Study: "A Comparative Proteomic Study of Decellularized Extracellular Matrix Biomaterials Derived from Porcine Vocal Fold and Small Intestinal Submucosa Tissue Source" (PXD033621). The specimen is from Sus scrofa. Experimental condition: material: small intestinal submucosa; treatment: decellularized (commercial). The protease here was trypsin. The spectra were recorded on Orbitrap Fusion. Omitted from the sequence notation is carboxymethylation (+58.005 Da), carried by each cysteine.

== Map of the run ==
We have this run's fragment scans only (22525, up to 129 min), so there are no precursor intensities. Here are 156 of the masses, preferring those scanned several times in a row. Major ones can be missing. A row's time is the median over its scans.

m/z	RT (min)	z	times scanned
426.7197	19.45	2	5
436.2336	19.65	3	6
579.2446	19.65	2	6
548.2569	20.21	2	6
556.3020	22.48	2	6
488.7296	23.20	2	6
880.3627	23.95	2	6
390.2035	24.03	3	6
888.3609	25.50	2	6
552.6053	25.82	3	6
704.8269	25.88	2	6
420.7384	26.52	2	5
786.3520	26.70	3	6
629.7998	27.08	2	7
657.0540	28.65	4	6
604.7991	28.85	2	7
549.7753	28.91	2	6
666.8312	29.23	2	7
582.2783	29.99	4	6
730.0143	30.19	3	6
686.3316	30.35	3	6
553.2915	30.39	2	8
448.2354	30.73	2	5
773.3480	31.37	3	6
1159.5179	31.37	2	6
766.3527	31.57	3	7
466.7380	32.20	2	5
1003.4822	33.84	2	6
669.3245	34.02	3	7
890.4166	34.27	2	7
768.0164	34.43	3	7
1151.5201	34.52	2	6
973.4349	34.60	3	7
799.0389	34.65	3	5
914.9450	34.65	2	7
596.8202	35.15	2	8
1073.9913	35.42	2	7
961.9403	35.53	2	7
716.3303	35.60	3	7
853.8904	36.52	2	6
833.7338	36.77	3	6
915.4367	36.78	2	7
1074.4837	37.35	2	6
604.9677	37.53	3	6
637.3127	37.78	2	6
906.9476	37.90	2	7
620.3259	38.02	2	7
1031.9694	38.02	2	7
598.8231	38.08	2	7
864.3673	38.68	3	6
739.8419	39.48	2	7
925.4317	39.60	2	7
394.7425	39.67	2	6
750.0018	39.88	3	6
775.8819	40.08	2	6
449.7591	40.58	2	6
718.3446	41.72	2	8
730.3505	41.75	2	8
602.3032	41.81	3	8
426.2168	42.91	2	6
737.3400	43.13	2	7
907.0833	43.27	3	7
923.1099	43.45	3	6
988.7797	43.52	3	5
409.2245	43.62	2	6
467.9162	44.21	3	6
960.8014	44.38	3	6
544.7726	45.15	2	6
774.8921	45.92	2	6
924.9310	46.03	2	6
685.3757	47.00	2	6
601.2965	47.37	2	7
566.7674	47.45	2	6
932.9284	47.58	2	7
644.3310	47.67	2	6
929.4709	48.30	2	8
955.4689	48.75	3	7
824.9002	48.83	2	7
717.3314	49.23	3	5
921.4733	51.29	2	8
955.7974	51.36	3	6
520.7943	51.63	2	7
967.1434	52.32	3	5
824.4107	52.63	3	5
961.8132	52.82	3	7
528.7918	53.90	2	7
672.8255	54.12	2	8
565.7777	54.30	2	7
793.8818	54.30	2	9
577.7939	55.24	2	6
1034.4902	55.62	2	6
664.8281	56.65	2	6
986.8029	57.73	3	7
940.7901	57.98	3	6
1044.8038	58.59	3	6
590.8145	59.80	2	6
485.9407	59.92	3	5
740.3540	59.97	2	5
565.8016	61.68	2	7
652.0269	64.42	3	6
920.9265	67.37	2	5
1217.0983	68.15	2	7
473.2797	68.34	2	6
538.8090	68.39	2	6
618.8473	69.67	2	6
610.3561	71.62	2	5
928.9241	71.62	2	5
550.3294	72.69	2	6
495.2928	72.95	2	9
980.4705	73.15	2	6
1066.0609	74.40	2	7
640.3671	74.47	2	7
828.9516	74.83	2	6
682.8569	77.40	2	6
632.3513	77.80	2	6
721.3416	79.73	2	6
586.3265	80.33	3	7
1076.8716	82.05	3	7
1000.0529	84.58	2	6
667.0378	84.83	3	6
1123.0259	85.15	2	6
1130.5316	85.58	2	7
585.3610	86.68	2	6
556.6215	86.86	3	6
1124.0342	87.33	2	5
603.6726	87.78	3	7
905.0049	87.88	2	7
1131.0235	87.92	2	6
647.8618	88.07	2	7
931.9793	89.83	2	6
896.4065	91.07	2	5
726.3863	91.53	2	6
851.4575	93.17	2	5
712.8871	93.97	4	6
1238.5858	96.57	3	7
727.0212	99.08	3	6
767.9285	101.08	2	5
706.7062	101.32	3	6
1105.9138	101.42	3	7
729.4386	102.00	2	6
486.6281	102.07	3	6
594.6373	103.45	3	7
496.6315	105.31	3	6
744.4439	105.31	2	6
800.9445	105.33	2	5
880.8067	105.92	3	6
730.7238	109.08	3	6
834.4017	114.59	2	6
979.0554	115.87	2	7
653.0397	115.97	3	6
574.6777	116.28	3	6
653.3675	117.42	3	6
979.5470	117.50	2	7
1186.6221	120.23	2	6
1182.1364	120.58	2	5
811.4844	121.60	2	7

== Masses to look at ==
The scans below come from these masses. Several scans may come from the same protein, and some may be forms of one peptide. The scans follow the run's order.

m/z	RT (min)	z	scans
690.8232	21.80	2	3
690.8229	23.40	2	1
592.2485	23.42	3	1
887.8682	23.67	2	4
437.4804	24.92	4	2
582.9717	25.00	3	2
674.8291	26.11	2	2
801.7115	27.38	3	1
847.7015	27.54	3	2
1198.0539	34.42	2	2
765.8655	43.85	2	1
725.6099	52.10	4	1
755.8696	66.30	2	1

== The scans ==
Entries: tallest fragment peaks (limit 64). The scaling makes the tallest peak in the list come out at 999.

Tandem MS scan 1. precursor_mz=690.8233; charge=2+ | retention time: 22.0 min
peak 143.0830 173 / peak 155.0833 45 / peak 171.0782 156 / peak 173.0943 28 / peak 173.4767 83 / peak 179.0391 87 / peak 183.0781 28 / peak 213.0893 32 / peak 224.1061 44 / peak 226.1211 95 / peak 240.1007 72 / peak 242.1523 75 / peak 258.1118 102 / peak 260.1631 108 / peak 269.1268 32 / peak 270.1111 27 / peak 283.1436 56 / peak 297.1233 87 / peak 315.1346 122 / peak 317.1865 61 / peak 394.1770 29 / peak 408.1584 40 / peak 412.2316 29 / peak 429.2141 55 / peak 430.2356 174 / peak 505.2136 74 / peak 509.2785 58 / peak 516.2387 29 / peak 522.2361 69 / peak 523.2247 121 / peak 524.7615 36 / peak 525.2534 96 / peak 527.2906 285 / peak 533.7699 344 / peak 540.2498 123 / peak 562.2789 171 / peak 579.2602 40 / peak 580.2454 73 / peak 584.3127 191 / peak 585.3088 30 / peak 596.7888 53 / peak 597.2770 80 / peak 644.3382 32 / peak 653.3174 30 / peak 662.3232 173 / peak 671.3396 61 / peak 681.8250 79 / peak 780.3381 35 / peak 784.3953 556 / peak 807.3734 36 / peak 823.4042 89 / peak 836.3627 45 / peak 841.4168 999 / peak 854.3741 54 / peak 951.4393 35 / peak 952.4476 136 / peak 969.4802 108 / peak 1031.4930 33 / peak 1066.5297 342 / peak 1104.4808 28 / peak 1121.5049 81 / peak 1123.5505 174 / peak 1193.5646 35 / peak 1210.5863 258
Ion assignments: 260.1631 y2 | 317.1865 y3 | 430.2356 y4 | 527.2906 y5 | 584.3127 y6 | 671.3396 y7 | 784.3953 y8 | 841.4168 y9 | 969.4802 y10 | 1066.5297 y11 | 533.7699 y11(2+) | 1123.5505 y12 | 562.2789 y12(2+) | 1210.5863 y13 | 662.3232 y14(2+) | 171.0782 b2 | 258.1118 b3 | 315.1346 b4 | 540.2498 b6 | 854.3741 b10 | 951.4393 b11 | 1121.5049 b13 | 242.1523 y2-H2O | 823.4042 y9-H2O | 952.4476 y10-NH3 | 524.7615 y11-H2O(2+) | 525.2534 y11-NH3(2+) | 1193.5646 y13-NH3 | 596.7888 y13-H2O(2+) | 597.2770 y13-NH3(2+) | 653.3174 y14-H2O(2+) | 240.1007 b3-H2O | 297.1233 b4-H2O | 394.1770 b5-H2O | 522.2361 b6-H2O | 523.2247 b6-NH3 | 579.2602 b7-H2O | 580.2454 b7-NH3 | 836.3627 b10-H2O | 1104.4808 b13-NH3 | 143.0830 a2 | 681.8250 prec-H2O(2+) | 155.0833 int. GP | 226.1211 int. PQ | 283.1436 int. GPQ
Top hit: GP(+15.99)SGPQGP(+15.99)SGPP(+15.99)GP(+15.99)K
Est. probability: 0.75
Not ruled out: n/a
Source protein: Collagen type I alpha 1 chain (COL1A1, A0A8D1NJM6), if the peptide is right

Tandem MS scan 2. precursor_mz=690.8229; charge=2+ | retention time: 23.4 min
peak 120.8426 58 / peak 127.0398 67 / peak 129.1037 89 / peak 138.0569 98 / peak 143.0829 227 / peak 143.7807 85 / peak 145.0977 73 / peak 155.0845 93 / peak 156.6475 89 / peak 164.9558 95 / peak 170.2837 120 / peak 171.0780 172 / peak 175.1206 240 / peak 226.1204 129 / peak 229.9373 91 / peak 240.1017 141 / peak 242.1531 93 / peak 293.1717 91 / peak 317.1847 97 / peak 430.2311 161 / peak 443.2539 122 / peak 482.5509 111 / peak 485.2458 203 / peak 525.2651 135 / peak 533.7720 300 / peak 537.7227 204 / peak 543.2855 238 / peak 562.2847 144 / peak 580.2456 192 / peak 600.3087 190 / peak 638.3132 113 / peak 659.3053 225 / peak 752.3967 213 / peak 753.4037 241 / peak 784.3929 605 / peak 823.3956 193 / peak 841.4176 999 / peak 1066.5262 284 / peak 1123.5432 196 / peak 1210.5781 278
Ion assignments: 317.1847 y3 | 430.2311 y4 | 543.2855 y5 | 600.3087 y6 | 784.3929 y8 | 841.4176 y9 | 485.2458 y10(2+) | 1066.5262 y11 | 533.7720 y11(2+) | 1123.5432 y12 | 562.2847 y12(2+) | 1210.5781 y13 | 171.0780 b2 | 129.1037 y1-H2O | 242.1531 y2-H2O | 823.3956 y9-H2O | 240.1017 b3-H2O | 580.2456 b7-NH3 | 143.0829 a2 | 155.0845 int. GP | 226.1204 int. PQ
Top hit: GP(+15.99)SGPQGPSGP(+15.99)P(+15.99)GP(+15.99)K
Est. probability: 0.75
Not ruled out: n/a
Source protein: Collagen type I alpha 1 chain (COL1A1, A0A8D1NJM6), if the peptide is right

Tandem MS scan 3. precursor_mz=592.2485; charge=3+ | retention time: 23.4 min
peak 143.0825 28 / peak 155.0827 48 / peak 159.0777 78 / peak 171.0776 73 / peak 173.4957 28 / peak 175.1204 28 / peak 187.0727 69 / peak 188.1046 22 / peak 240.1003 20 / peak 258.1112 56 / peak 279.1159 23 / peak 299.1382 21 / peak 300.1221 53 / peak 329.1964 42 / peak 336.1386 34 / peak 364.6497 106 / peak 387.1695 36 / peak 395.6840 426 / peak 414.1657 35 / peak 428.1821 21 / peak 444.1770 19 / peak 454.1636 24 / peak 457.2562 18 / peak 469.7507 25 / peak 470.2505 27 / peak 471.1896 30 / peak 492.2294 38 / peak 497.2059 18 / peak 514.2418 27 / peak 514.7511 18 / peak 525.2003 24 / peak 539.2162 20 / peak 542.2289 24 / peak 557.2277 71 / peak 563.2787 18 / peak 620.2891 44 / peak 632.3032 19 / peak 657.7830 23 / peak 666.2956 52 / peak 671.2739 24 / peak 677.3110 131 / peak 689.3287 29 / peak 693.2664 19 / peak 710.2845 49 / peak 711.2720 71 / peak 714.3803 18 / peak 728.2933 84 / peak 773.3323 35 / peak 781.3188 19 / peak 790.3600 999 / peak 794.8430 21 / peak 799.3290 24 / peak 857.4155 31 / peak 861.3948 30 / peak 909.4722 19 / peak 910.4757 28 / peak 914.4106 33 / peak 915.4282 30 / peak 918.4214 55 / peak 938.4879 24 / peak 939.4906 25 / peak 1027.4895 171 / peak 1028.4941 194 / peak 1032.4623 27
Ion assignments: 175.1204 y1 | 492.2294 y4 | 620.2891 y5 | 677.3110 y6 | 790.3600 y7 | 395.6840 y7(2+) | 861.3948 y8 | 918.4214 y9 | 1032.4623 y10 | 666.2956 y13(2+) | 794.8430 y16(2+) | 187.0727 b2 | 300.1221 b3 | 444.1770 b5 | 557.2277 b6 | 773.3323 y7-NH3 | 387.1695 y7-NH3(2+) | 657.7830 y13-NH3(2+) | 539.2162 b6-H2O | 159.0777 a2 | 143.0825 int. P(+15.99)G-CO | 171.0776 int. P(+15.99)G | 240.1003 int. P(+15.99)GS-H2O | 258.1112 int. P(+15.99)GS | 299.1382 int. P(+15.99)GQ | 414.1657 int. P(+15.99)GEN | 428.1821 int. P(+15.99)GSP(+15.99)G | 471.1896 int. P(+15.99)GENG | 542.2289 int. P(+15.99)GENGA
Top hit: GEP(+15.99)GSP(+15.99)GENGAP(+15.99)GQM(+15.99)GP(+15.99)R
Est. probability: 0.75
Not ruled out: n/a
Source protein: Collagen type I alpha 1 chain (COL1A1, A0A8D1NJM6), if the peptide is right

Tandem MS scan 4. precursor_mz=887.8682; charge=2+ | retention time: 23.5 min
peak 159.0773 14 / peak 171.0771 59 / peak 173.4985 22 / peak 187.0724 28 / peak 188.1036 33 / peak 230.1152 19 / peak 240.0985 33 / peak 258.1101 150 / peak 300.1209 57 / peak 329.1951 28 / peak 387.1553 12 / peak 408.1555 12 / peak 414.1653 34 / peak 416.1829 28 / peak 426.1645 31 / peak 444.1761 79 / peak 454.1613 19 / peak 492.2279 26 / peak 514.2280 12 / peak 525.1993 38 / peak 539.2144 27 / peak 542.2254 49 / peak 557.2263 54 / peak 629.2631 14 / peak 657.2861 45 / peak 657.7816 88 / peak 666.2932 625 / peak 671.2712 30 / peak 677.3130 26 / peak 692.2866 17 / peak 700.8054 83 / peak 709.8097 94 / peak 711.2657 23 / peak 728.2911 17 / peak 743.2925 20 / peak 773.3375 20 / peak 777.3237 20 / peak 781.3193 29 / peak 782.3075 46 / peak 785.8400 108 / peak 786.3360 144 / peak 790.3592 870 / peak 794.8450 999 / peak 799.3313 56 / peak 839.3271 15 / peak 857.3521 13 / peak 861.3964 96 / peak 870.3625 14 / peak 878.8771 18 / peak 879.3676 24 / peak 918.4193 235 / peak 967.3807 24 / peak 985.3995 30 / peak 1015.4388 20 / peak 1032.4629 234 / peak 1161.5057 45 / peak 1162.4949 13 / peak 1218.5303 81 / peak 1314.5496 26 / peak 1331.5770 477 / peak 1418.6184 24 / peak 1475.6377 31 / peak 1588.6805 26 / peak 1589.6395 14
Ion assignments: 492.2279 y4 | 677.3130 y6 | 790.3592 y7 | 861.3964 y8 | 918.4193 y9 | 1032.4629 y10 | 1161.5057 y11 | 1218.5303 y12 | 1331.5770 y13 | 666.2932 y13(2+) | 1418.6184 y14 | 709.8097 y14(2+) | 1475.6377 y15 | 1588.6805 y16 | 794.8450 y16(2+) | 187.0724 b2 | 300.1209 b3 | 444.1761 b5 | 557.2263 b6 | 743.2925 b8 | 985.3995 b11 | 773.3375 y7-NH3 | 1015.4388 y10-NH3 | 1314.5496 y13-NH3 | 657.2861 y13-H2O(2+) | 657.7816 y13-NH3(2+) | 700.8054 y14-H2O(2+) | 785.8400 y16-H2O(2+) | 786.3360 y16-NH3(2+) | 426.1645 b5-H2O | 539.2144 b6-H2O | 839.3271 b9-H2O | 967.3807 b11-H2O | 159.0773 a2 | 416.1829 a5 | 878.8771 prec-H2O(2+) | 879.3676 prec-NH3(2+) | 171.0771 int. P(+15.99)G | 240.0985 int. P(+15.99)GS-H2O | 258.1101 int. P(+15.99)GS | 387.1553 int. EP(+15.99)GS | 414.1653 int. P(+15.99)GEN | 542.2254 int. P(+15.99)GENGA
Top hit: GEP(+15.99)GSP(+15.99)GENGAP(+15.99)GQM(+15.99)GP(+15.99)R
Est. probability: 0.75
Not ruled out: n/a
Source protein: Collagen type I alpha 1 chain (COL1A1, A0A8D1NJM6), if the peptide is right

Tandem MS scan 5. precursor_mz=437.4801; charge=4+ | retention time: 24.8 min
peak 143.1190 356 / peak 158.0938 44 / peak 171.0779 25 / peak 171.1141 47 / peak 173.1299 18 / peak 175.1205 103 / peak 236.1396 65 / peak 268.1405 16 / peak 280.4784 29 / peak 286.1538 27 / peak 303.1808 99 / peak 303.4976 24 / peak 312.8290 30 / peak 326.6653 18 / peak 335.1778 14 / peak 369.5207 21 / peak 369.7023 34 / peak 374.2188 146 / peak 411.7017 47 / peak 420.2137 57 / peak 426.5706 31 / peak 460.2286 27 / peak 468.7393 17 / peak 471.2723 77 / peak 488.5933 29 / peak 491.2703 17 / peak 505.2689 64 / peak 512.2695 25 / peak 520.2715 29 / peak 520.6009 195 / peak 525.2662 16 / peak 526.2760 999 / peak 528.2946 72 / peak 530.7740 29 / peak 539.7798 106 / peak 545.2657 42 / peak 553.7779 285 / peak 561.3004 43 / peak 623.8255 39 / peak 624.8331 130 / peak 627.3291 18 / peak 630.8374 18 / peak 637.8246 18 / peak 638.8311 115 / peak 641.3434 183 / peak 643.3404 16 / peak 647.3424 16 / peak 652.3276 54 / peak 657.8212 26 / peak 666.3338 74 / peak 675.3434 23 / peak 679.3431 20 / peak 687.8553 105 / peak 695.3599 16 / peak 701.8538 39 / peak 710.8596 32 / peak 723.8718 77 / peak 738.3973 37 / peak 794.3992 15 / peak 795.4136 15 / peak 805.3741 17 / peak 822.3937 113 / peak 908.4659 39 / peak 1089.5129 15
Ion assignments: 175.1205 y1 | 303.1808 y3 | 374.2188 y4 | 471.2723 y5 | 236.1396 y5(2+) | 528.2946 y6 | 641.3434 y7 | 738.3973 y8 | 369.7023 y8(2+) | 795.4136 y9 | 908.4659 y10 | 561.3004 y12(2+) | 426.5706 y13(3+) | 488.5933 y15(3+) | 526.2760 y16(3+) | 171.1141 b2 | 505.2689 b10(2+) | 638.8311 b13(2+) | 158.0938 y1-NH3 | 286.1538 y3-NH3 | 630.8374 y13-NH3(2+) | 695.3599 y14-NH3(2+) | 723.8718 y15-NH3(2+) | 666.3338 b7-NH3 | 143.1190 a2 | 171.0779 int. P(+15.99)G
Top hit: GLP(+15.99)GERGRP(+15.99)GPP(+15.99)GPAGAR
Est. probability: 0.80
Not ruled out: n/a
Source protein: Collagen type I alpha 1 chain (COL1A1, A0A8D1NJM6), if the peptide is right

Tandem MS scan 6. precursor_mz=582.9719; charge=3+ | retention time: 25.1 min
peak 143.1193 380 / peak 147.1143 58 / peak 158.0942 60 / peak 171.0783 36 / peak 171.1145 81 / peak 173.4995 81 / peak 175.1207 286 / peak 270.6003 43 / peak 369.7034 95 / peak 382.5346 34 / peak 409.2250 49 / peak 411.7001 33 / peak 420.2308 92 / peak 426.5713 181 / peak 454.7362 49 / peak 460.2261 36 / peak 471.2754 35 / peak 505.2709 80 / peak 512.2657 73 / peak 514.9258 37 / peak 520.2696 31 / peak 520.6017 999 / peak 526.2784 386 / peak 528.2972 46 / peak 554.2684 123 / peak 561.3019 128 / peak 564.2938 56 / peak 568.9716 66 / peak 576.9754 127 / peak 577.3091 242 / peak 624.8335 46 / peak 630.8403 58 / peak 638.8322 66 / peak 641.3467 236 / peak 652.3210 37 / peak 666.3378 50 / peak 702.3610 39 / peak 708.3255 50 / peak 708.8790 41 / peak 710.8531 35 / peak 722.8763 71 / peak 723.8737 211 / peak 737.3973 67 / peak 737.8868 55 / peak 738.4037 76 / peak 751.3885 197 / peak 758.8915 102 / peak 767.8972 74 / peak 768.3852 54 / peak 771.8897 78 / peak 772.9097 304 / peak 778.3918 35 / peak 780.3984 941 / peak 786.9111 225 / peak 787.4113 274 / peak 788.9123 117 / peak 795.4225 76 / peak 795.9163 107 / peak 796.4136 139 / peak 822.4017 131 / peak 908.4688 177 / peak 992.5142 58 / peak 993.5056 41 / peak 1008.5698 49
Ion assignments: 175.1207 y1 | 471.2754 y5 | 528.2972 y6 | 641.3467 y7 | 738.4037 y8 | 369.7034 y8(2+) | 795.4225 y9 | 908.4688 y10 | 454.7362 y10(2+) | 561.3019 y12(2+) | 788.9123 y16(2+) | 526.2784 y16(3+) | 171.1145 b2 | 420.2308 b8(2+) | 505.2709 b10(2+) | 638.8322 b13(2+) | 722.8763 b15(2+) | 751.3885 b16(2+) | 786.9111 b17(2+) | 158.0942 y1-NH3 | 778.3918 y9-NH3 | 630.8403 y13-NH3(2+) | 723.8737 y15-NH3(2+) | 780.3984 y16-NH3(2+) | 666.3378 b7-NH3 | 992.5142 b10-NH3 | 143.1193 a2 | 576.9754 prec-H2O(3+) | 577.3091 prec-NH3(3+) | 171.0783 int. P(+15.99)G | 787.4113 b17(2+)+i
Top hit: GLP(+15.99)GERGRP(+15.99)GPP(+15.99)GPAGAR
Est. probability: 0.70
Not ruled out: n/a
Source protein: Collagen type I alpha 1 chain (COL1A1, A0A8D1NJM6), if the peptide is right

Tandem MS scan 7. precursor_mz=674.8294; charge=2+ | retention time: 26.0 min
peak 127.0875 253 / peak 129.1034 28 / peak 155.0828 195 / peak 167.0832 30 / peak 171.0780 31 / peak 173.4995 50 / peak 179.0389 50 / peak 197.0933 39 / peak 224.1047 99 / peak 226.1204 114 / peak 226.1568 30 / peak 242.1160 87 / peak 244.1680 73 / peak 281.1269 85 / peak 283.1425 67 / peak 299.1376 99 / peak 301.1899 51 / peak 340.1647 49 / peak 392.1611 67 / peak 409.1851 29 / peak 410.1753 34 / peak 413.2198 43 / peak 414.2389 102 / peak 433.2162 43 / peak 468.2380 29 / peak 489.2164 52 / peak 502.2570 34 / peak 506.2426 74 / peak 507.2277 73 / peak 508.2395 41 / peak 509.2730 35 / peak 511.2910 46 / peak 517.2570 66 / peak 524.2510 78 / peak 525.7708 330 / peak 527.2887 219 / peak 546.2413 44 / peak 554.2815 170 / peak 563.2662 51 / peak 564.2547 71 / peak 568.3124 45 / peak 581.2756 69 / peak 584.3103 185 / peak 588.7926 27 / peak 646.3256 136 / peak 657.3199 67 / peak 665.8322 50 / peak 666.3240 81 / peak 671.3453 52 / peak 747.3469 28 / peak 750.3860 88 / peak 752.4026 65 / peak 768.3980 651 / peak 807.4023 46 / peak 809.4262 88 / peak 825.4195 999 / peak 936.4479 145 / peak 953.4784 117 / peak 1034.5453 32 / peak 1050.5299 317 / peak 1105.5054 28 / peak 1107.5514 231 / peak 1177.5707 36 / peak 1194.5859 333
Ion assignments: 244.1680 y2 | 301.1899 y3 | 414.2389 y4 | 527.2887 y5 | 584.3103 y6 | 671.3453 y7 | 768.3980 y8 | 825.4195 y9 | 953.4784 y10 | 1050.5299 y11 | 525.7708 y11(2+) | 1107.5514 y12 | 554.2815 y12(2+) | 1194.5859 y13 | 646.3256 y14(2+) | 155.0828 b2 | 242.1160 b3 | 299.1376 b4 | 524.2510 b6 | 581.2756 b7 | 1105.5054 b13 | 129.1034 y1-H2O | 226.1568 y2-H2O | 750.3860 y8-H2O | 807.4023 y9-H2O | 936.4479 y10-NH3 | 468.2380 y10-H2O(2+) | 517.2570 y11-NH3(2+) | 1177.5707 y13-NH3 | 588.7926 y13-H2O(2+) | 224.1047 b3-H2O | 281.1269 b4-H2O | 506.2426 b6-H2O | 507.2277 b6-NH3 | 563.2662 b7-H2O | 747.3469 b9-H2O | 127.0875 a2 | 665.8322 prec-H2O(2+) | 666.3240 prec-NH3(2+) | 171.0780 int. GP(+15.99) | 226.1204 int. PQ | 283.1425 int. GPQ | 340.1647 int. GPQG
Top hit: GPSGPQGPSGP(+15.99)P(+15.99)GPK
Est. probability: 0.75
Not ruled out: n/a
Source protein: Collagen type I alpha 1 chain (COL1A1, A0A8D1NJM6), if the peptide is right

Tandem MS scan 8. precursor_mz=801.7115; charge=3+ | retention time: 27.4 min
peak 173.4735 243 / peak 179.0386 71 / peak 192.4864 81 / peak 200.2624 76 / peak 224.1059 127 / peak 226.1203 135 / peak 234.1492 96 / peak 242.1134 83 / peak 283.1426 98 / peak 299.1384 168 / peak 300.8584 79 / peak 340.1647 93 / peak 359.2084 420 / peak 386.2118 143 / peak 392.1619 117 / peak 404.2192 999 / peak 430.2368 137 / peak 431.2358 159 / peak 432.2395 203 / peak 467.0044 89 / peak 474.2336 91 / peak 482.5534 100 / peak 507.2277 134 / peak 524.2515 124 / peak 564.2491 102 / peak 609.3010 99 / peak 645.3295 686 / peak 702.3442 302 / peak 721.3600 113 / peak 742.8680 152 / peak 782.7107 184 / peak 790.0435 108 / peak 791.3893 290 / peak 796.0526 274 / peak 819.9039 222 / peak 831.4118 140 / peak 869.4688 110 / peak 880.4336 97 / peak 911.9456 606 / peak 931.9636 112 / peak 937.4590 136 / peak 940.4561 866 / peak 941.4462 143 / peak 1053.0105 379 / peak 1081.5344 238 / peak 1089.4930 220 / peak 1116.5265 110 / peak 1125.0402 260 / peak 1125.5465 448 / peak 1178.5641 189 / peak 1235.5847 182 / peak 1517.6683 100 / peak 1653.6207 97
Ion assignments: 234.1492 y2 | 404.2192 y4 | 645.3295 y7 | 609.3010 y13(2+) | 742.8680 y16(2+) | 791.3893 y17(2+) | 819.9039 y18(2+) | 911.9456 y20(2+) | 940.4561 y21(2+) | 1053.0105 y23(2+) | 1081.5344 y24(2+) | 1125.0402 y25(2+) | 782.7107 y26(3+) | 242.1134 b3 | 299.1384 b4 | 524.2515 b6 | 386.2118 y4-H2O | 1116.5265 y25-NH3(2+) | 224.1059 b3-H2O | 507.2277 b6-NH3 | 564.2491 b7-NH3 | 796.0526 prec-NH3(3+) | 226.1203 int. PQ | 283.1426 int. GPQ | 340.1647 int. GPQG | 1125.5465 y25(2+)+i
Top hit: GPSGPQGPSGPP(+15.99)GPKGNSGEP(+15.99)GAP(+15.99)GSK
Est. probability: 0.35
Not ruled out: n/a
Source protein: Collagen type I alpha 1 chain (COL1A1, A0A8D1NJM6), if the peptide is right

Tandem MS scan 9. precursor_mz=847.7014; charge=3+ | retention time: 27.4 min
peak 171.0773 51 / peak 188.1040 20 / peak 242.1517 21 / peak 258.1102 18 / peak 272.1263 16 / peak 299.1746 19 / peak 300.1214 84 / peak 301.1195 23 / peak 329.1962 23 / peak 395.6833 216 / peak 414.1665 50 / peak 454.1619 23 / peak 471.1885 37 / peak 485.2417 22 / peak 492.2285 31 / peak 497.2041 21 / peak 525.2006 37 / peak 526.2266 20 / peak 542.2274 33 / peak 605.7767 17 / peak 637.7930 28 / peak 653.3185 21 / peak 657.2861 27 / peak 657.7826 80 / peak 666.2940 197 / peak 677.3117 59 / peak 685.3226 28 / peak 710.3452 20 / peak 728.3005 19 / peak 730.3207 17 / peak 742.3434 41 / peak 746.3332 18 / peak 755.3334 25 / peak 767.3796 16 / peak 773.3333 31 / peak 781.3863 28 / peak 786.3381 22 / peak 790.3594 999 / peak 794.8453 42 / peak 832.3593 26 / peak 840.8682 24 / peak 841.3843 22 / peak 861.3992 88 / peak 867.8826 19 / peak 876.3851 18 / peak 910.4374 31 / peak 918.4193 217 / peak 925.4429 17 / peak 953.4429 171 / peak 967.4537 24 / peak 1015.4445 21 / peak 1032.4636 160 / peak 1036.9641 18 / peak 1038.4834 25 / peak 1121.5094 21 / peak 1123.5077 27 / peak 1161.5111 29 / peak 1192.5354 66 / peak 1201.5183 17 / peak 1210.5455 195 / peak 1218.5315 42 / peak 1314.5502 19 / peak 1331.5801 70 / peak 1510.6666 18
Ion assignments: 492.2285 y4 | 677.3117 y6 | 790.3594 y7 | 395.6833 y7(2+) | 861.3992 y8 | 918.4193 y9 | 1032.4636 y10 | 1161.5111 y11 | 1218.5315 y12 | 1331.5801 y13 | 666.2940 y13(2+) | 794.8453 y16(2+) | 301.1195 b4 | 414.1665 b5 | 542.2274 b7 | 767.3796 b9 | 953.4429 b11 | 1123.5077 b13 | 1210.5455 b14 | 605.7767 b14(2+) | 755.3334 b17(2+) | 840.8682 b19(2+) | 876.3851 b20(2+) | 773.3333 y7-NH3 | 1015.4445 y10-NH3 | 1314.5502 y13-NH3 | 657.2861 y13-H2O(2+) | 657.7826 y13-NH3(2+) | 786.3381 y16-NH3(2+) | 1192.5354 b14-H2O | 746.3332 b17-H2O(2+) | 832.3593 b19-NH3(2+) | 925.4429 a11 | 171.0773 int. GP(+15.99) | 258.1102 int. P(+15.99)GS | 300.1214 int. GEP(+15.99) | 471.1885 int. P(+15.99)GENG
Top hit: GDAGP(+15.99)AGPKGEP(+15.99)GSP(+15.99)GENGAP(+15.99)GQM(+15.99)GP(+15.99)R
Est. probability: 0.55
Not ruled out: GDAGPAGP(+15.99)KGEP(+15.99)GSP(+15.99)GENGAP(+15.99)GQM(+15.99)GP(+15.99)R [0.15]
Source protein: Collagen type I alpha 1 chain (COL1A1, A0A8D1NJM6), if the peptide is right

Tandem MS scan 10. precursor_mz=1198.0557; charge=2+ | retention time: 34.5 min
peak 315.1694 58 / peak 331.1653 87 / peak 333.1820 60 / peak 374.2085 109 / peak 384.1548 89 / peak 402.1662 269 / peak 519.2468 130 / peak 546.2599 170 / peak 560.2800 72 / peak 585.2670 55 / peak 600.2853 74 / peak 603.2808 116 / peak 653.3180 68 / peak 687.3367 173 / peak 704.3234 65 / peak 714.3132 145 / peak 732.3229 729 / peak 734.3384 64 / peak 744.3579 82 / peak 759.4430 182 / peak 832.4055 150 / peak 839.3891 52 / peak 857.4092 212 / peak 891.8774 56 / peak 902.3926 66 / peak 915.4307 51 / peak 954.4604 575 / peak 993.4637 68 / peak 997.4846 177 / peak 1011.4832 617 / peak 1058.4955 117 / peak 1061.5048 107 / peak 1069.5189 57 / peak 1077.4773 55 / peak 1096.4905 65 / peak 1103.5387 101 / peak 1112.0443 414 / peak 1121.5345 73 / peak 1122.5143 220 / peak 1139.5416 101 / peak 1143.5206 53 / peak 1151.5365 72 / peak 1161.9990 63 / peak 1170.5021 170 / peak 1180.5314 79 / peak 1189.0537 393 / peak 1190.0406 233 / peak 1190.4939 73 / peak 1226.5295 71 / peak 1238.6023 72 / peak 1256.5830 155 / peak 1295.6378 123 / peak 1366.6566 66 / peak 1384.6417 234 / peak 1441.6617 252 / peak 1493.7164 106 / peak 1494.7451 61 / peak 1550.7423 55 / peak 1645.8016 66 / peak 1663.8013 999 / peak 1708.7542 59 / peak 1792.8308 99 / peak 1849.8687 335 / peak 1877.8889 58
Ion assignments: none made
Top hit: no reliable match

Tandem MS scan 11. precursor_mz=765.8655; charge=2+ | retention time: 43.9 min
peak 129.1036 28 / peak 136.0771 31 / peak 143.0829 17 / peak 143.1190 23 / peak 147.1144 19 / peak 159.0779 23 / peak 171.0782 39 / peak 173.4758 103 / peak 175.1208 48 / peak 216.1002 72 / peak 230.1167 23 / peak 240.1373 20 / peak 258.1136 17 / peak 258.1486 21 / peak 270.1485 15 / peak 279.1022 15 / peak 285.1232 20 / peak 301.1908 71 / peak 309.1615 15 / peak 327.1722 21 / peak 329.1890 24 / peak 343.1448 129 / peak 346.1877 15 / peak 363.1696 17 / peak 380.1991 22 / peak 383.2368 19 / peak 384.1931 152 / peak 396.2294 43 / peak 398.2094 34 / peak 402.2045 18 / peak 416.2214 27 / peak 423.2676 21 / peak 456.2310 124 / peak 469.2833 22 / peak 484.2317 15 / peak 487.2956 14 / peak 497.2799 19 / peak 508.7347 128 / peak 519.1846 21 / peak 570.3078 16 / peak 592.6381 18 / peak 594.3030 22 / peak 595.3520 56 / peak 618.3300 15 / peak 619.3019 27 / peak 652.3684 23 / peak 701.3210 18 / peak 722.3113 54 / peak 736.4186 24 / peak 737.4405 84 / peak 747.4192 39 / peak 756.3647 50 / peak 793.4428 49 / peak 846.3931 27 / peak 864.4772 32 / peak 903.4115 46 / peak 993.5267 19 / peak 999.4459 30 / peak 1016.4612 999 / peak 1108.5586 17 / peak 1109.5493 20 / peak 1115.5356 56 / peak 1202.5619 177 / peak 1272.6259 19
Ion assignments: 175.1208 y1 | 846.3931 y8 | 903.4115 y9 | 1016.4612 y10 | 508.7347 y10(2+) | 1115.5356 y11 | 1202.5619 y12 | 159.0779 b2 | 216.1002 b3 | 329.1890 b4 | 416.2214 b5 | 999.4459 y10-NH3 | 398.2094 b5-H2O | 497.2799 b6-H2O | 301.1908 a4 | 143.0829 int. P(+15.99)G-CO | 171.0782 int. P(+15.99)G | 240.1373 int. GIS-H2O | 258.1136 int. SGP(+15.99) | 258.1486 int. GIS | 270.1485 int. VP(+15.99)G
Top hit: SAGISVP(+15.99)GP(+15.99)M(+15.99)GPSGP(+15.99)R
Est. probability: 0.20
Not ruled out: SAGISVP(+15.99)GPM(+15.99)GP(+15.99)SGP(+15.99)R [0.20]; SAGISVP(+15.99)GP(+15.99)M(+15.99)GP(+15.99)SGPR [0.20]; SAGISVP(+15.99)GP(+15.99)MGP(+15.99)SGP(+15.99)R [0.05]
Source protein: Collagen type I alpha 1 chain (COL1A1, A0A8D1NJM6), if the peptide is right

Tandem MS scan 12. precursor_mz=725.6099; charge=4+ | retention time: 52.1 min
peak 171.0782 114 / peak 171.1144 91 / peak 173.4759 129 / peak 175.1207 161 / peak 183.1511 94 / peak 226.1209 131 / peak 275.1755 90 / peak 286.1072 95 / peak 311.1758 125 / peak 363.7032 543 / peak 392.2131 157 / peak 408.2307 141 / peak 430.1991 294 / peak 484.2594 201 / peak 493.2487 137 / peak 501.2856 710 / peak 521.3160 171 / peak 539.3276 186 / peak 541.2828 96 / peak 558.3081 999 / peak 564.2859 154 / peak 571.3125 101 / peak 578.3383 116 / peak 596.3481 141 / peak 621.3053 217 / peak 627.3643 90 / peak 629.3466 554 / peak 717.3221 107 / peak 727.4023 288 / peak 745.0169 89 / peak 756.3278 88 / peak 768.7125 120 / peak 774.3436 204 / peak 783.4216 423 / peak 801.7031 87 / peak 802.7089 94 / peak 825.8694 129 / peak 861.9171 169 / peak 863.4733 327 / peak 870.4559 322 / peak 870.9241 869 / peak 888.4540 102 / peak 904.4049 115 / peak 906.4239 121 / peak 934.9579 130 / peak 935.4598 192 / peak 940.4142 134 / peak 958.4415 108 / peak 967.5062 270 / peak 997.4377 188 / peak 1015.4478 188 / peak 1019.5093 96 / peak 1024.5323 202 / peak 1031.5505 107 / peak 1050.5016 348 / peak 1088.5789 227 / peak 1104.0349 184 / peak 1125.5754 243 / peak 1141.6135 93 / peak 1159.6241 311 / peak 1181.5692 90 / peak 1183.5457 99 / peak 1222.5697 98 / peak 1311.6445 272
Ion assignments: none made
Top hit: not identified

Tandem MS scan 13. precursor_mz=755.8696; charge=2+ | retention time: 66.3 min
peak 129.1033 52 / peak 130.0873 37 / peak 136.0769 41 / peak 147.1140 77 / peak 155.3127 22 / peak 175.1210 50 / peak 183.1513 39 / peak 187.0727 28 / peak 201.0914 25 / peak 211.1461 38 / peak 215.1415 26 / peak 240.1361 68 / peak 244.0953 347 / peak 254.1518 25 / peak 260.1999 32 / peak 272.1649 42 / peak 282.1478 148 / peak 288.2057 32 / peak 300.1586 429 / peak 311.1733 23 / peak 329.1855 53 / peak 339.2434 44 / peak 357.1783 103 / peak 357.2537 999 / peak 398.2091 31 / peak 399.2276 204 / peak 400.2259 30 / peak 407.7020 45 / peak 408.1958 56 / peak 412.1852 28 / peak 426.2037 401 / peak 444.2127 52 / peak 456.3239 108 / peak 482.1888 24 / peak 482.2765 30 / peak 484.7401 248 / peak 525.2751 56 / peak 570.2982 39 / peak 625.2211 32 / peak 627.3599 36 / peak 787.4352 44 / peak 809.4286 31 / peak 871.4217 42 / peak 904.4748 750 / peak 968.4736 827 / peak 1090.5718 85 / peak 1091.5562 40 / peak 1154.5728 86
Ion assignments: 175.1210 y1 | 570.2982 y6 | 407.7020 y8(2+) | 871.4217 y9 | 968.4736 y10 | 484.7401 y10(2+) | 1154.5728 y12 | 187.0727 b2 | 244.0953 b3 | 357.1783 b4 | 444.2127 b5 | 904.4748 y10-CH4SO | 1090.5718 y12-CH4SO | 426.2037 b5-H2O | 525.2751 b6-H2O | 329.1855 a4 | 254.1518 int. VPG
Top hit: (+27.99)-SAGISVPGPM(+15.99)GPSGPR
Est. probability: 0.65
Not ruled out: S(+27.99)AGISVPGPM(+15.99)GPSGPR [0.15]; (+27.99)-SAGISVPGP(+15.99)MGPSGPR [0.05]
Source protein: Collagen type I alpha 1 chain (COL1A1, A0A8D1NJM6)

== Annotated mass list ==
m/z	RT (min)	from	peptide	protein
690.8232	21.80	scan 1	GP(+15.99)SGPQGP(+15.99)SGPP(+15.99)GP(+15.99)K (uncertain)	COL1A1, if the peptide is right
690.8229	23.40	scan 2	GP(+15.99)SGPQGPSGP(+15.99)P(+15.99)GP(+15.99)K (uncertain)	COL1A1, if the peptide is right
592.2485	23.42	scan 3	GEP(+15.99)GSP(+15.99)GENGAP(+15.99)GQM(+15.99)GP(+15.99)R (uncertain)	COL1A1, if the peptide is right
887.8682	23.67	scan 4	GEP(+15.99)GSP(+15.99)GENGAP(+15.99)GQM(+15.99)GP(+15.99)R (uncertain)	COL1A1, if the peptide is right
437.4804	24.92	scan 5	GLP(+15.99)GERGRP(+15.99)GPP(+15.99)GPAGAR (uncertain)	COL1A1, if the peptide is right
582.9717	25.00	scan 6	GLP(+15.99)GERGRP(+15.99)GPP(+15.99)GPAGAR (uncertain)	COL1A1, if the peptide is right
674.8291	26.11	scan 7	GPSGPQGPSGP(+15.99)P(+15.99)GPK (uncertain)	COL1A1, if the peptide is right
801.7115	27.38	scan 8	GPSGPQGPSGPP(+15.99)GPKGNSGEP(+15.99)GAP(+15.99)GSK (only a guess)	COL1A1, if the peptide is right
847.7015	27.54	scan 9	GDAGP(+15.99)AGPKGEP(+15.99)GSP(+15.99)GENGAP(+15.99)GQM(+15.99)GP(+15.99)R (uncertain)	COL1A1, if the peptide is right
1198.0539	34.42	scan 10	unlabelled	-
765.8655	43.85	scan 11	SAGISVP(+15.99)GP(+15.99)M(+15.99)GPSGP(+15.99)R (only a guess)	COL1A1, if the peptide is right
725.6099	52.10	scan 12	unlabelled	-
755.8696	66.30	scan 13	(+27.99)-SAGISVPGPM(+15.99)GPSGPR (site uncertain)	COL1A1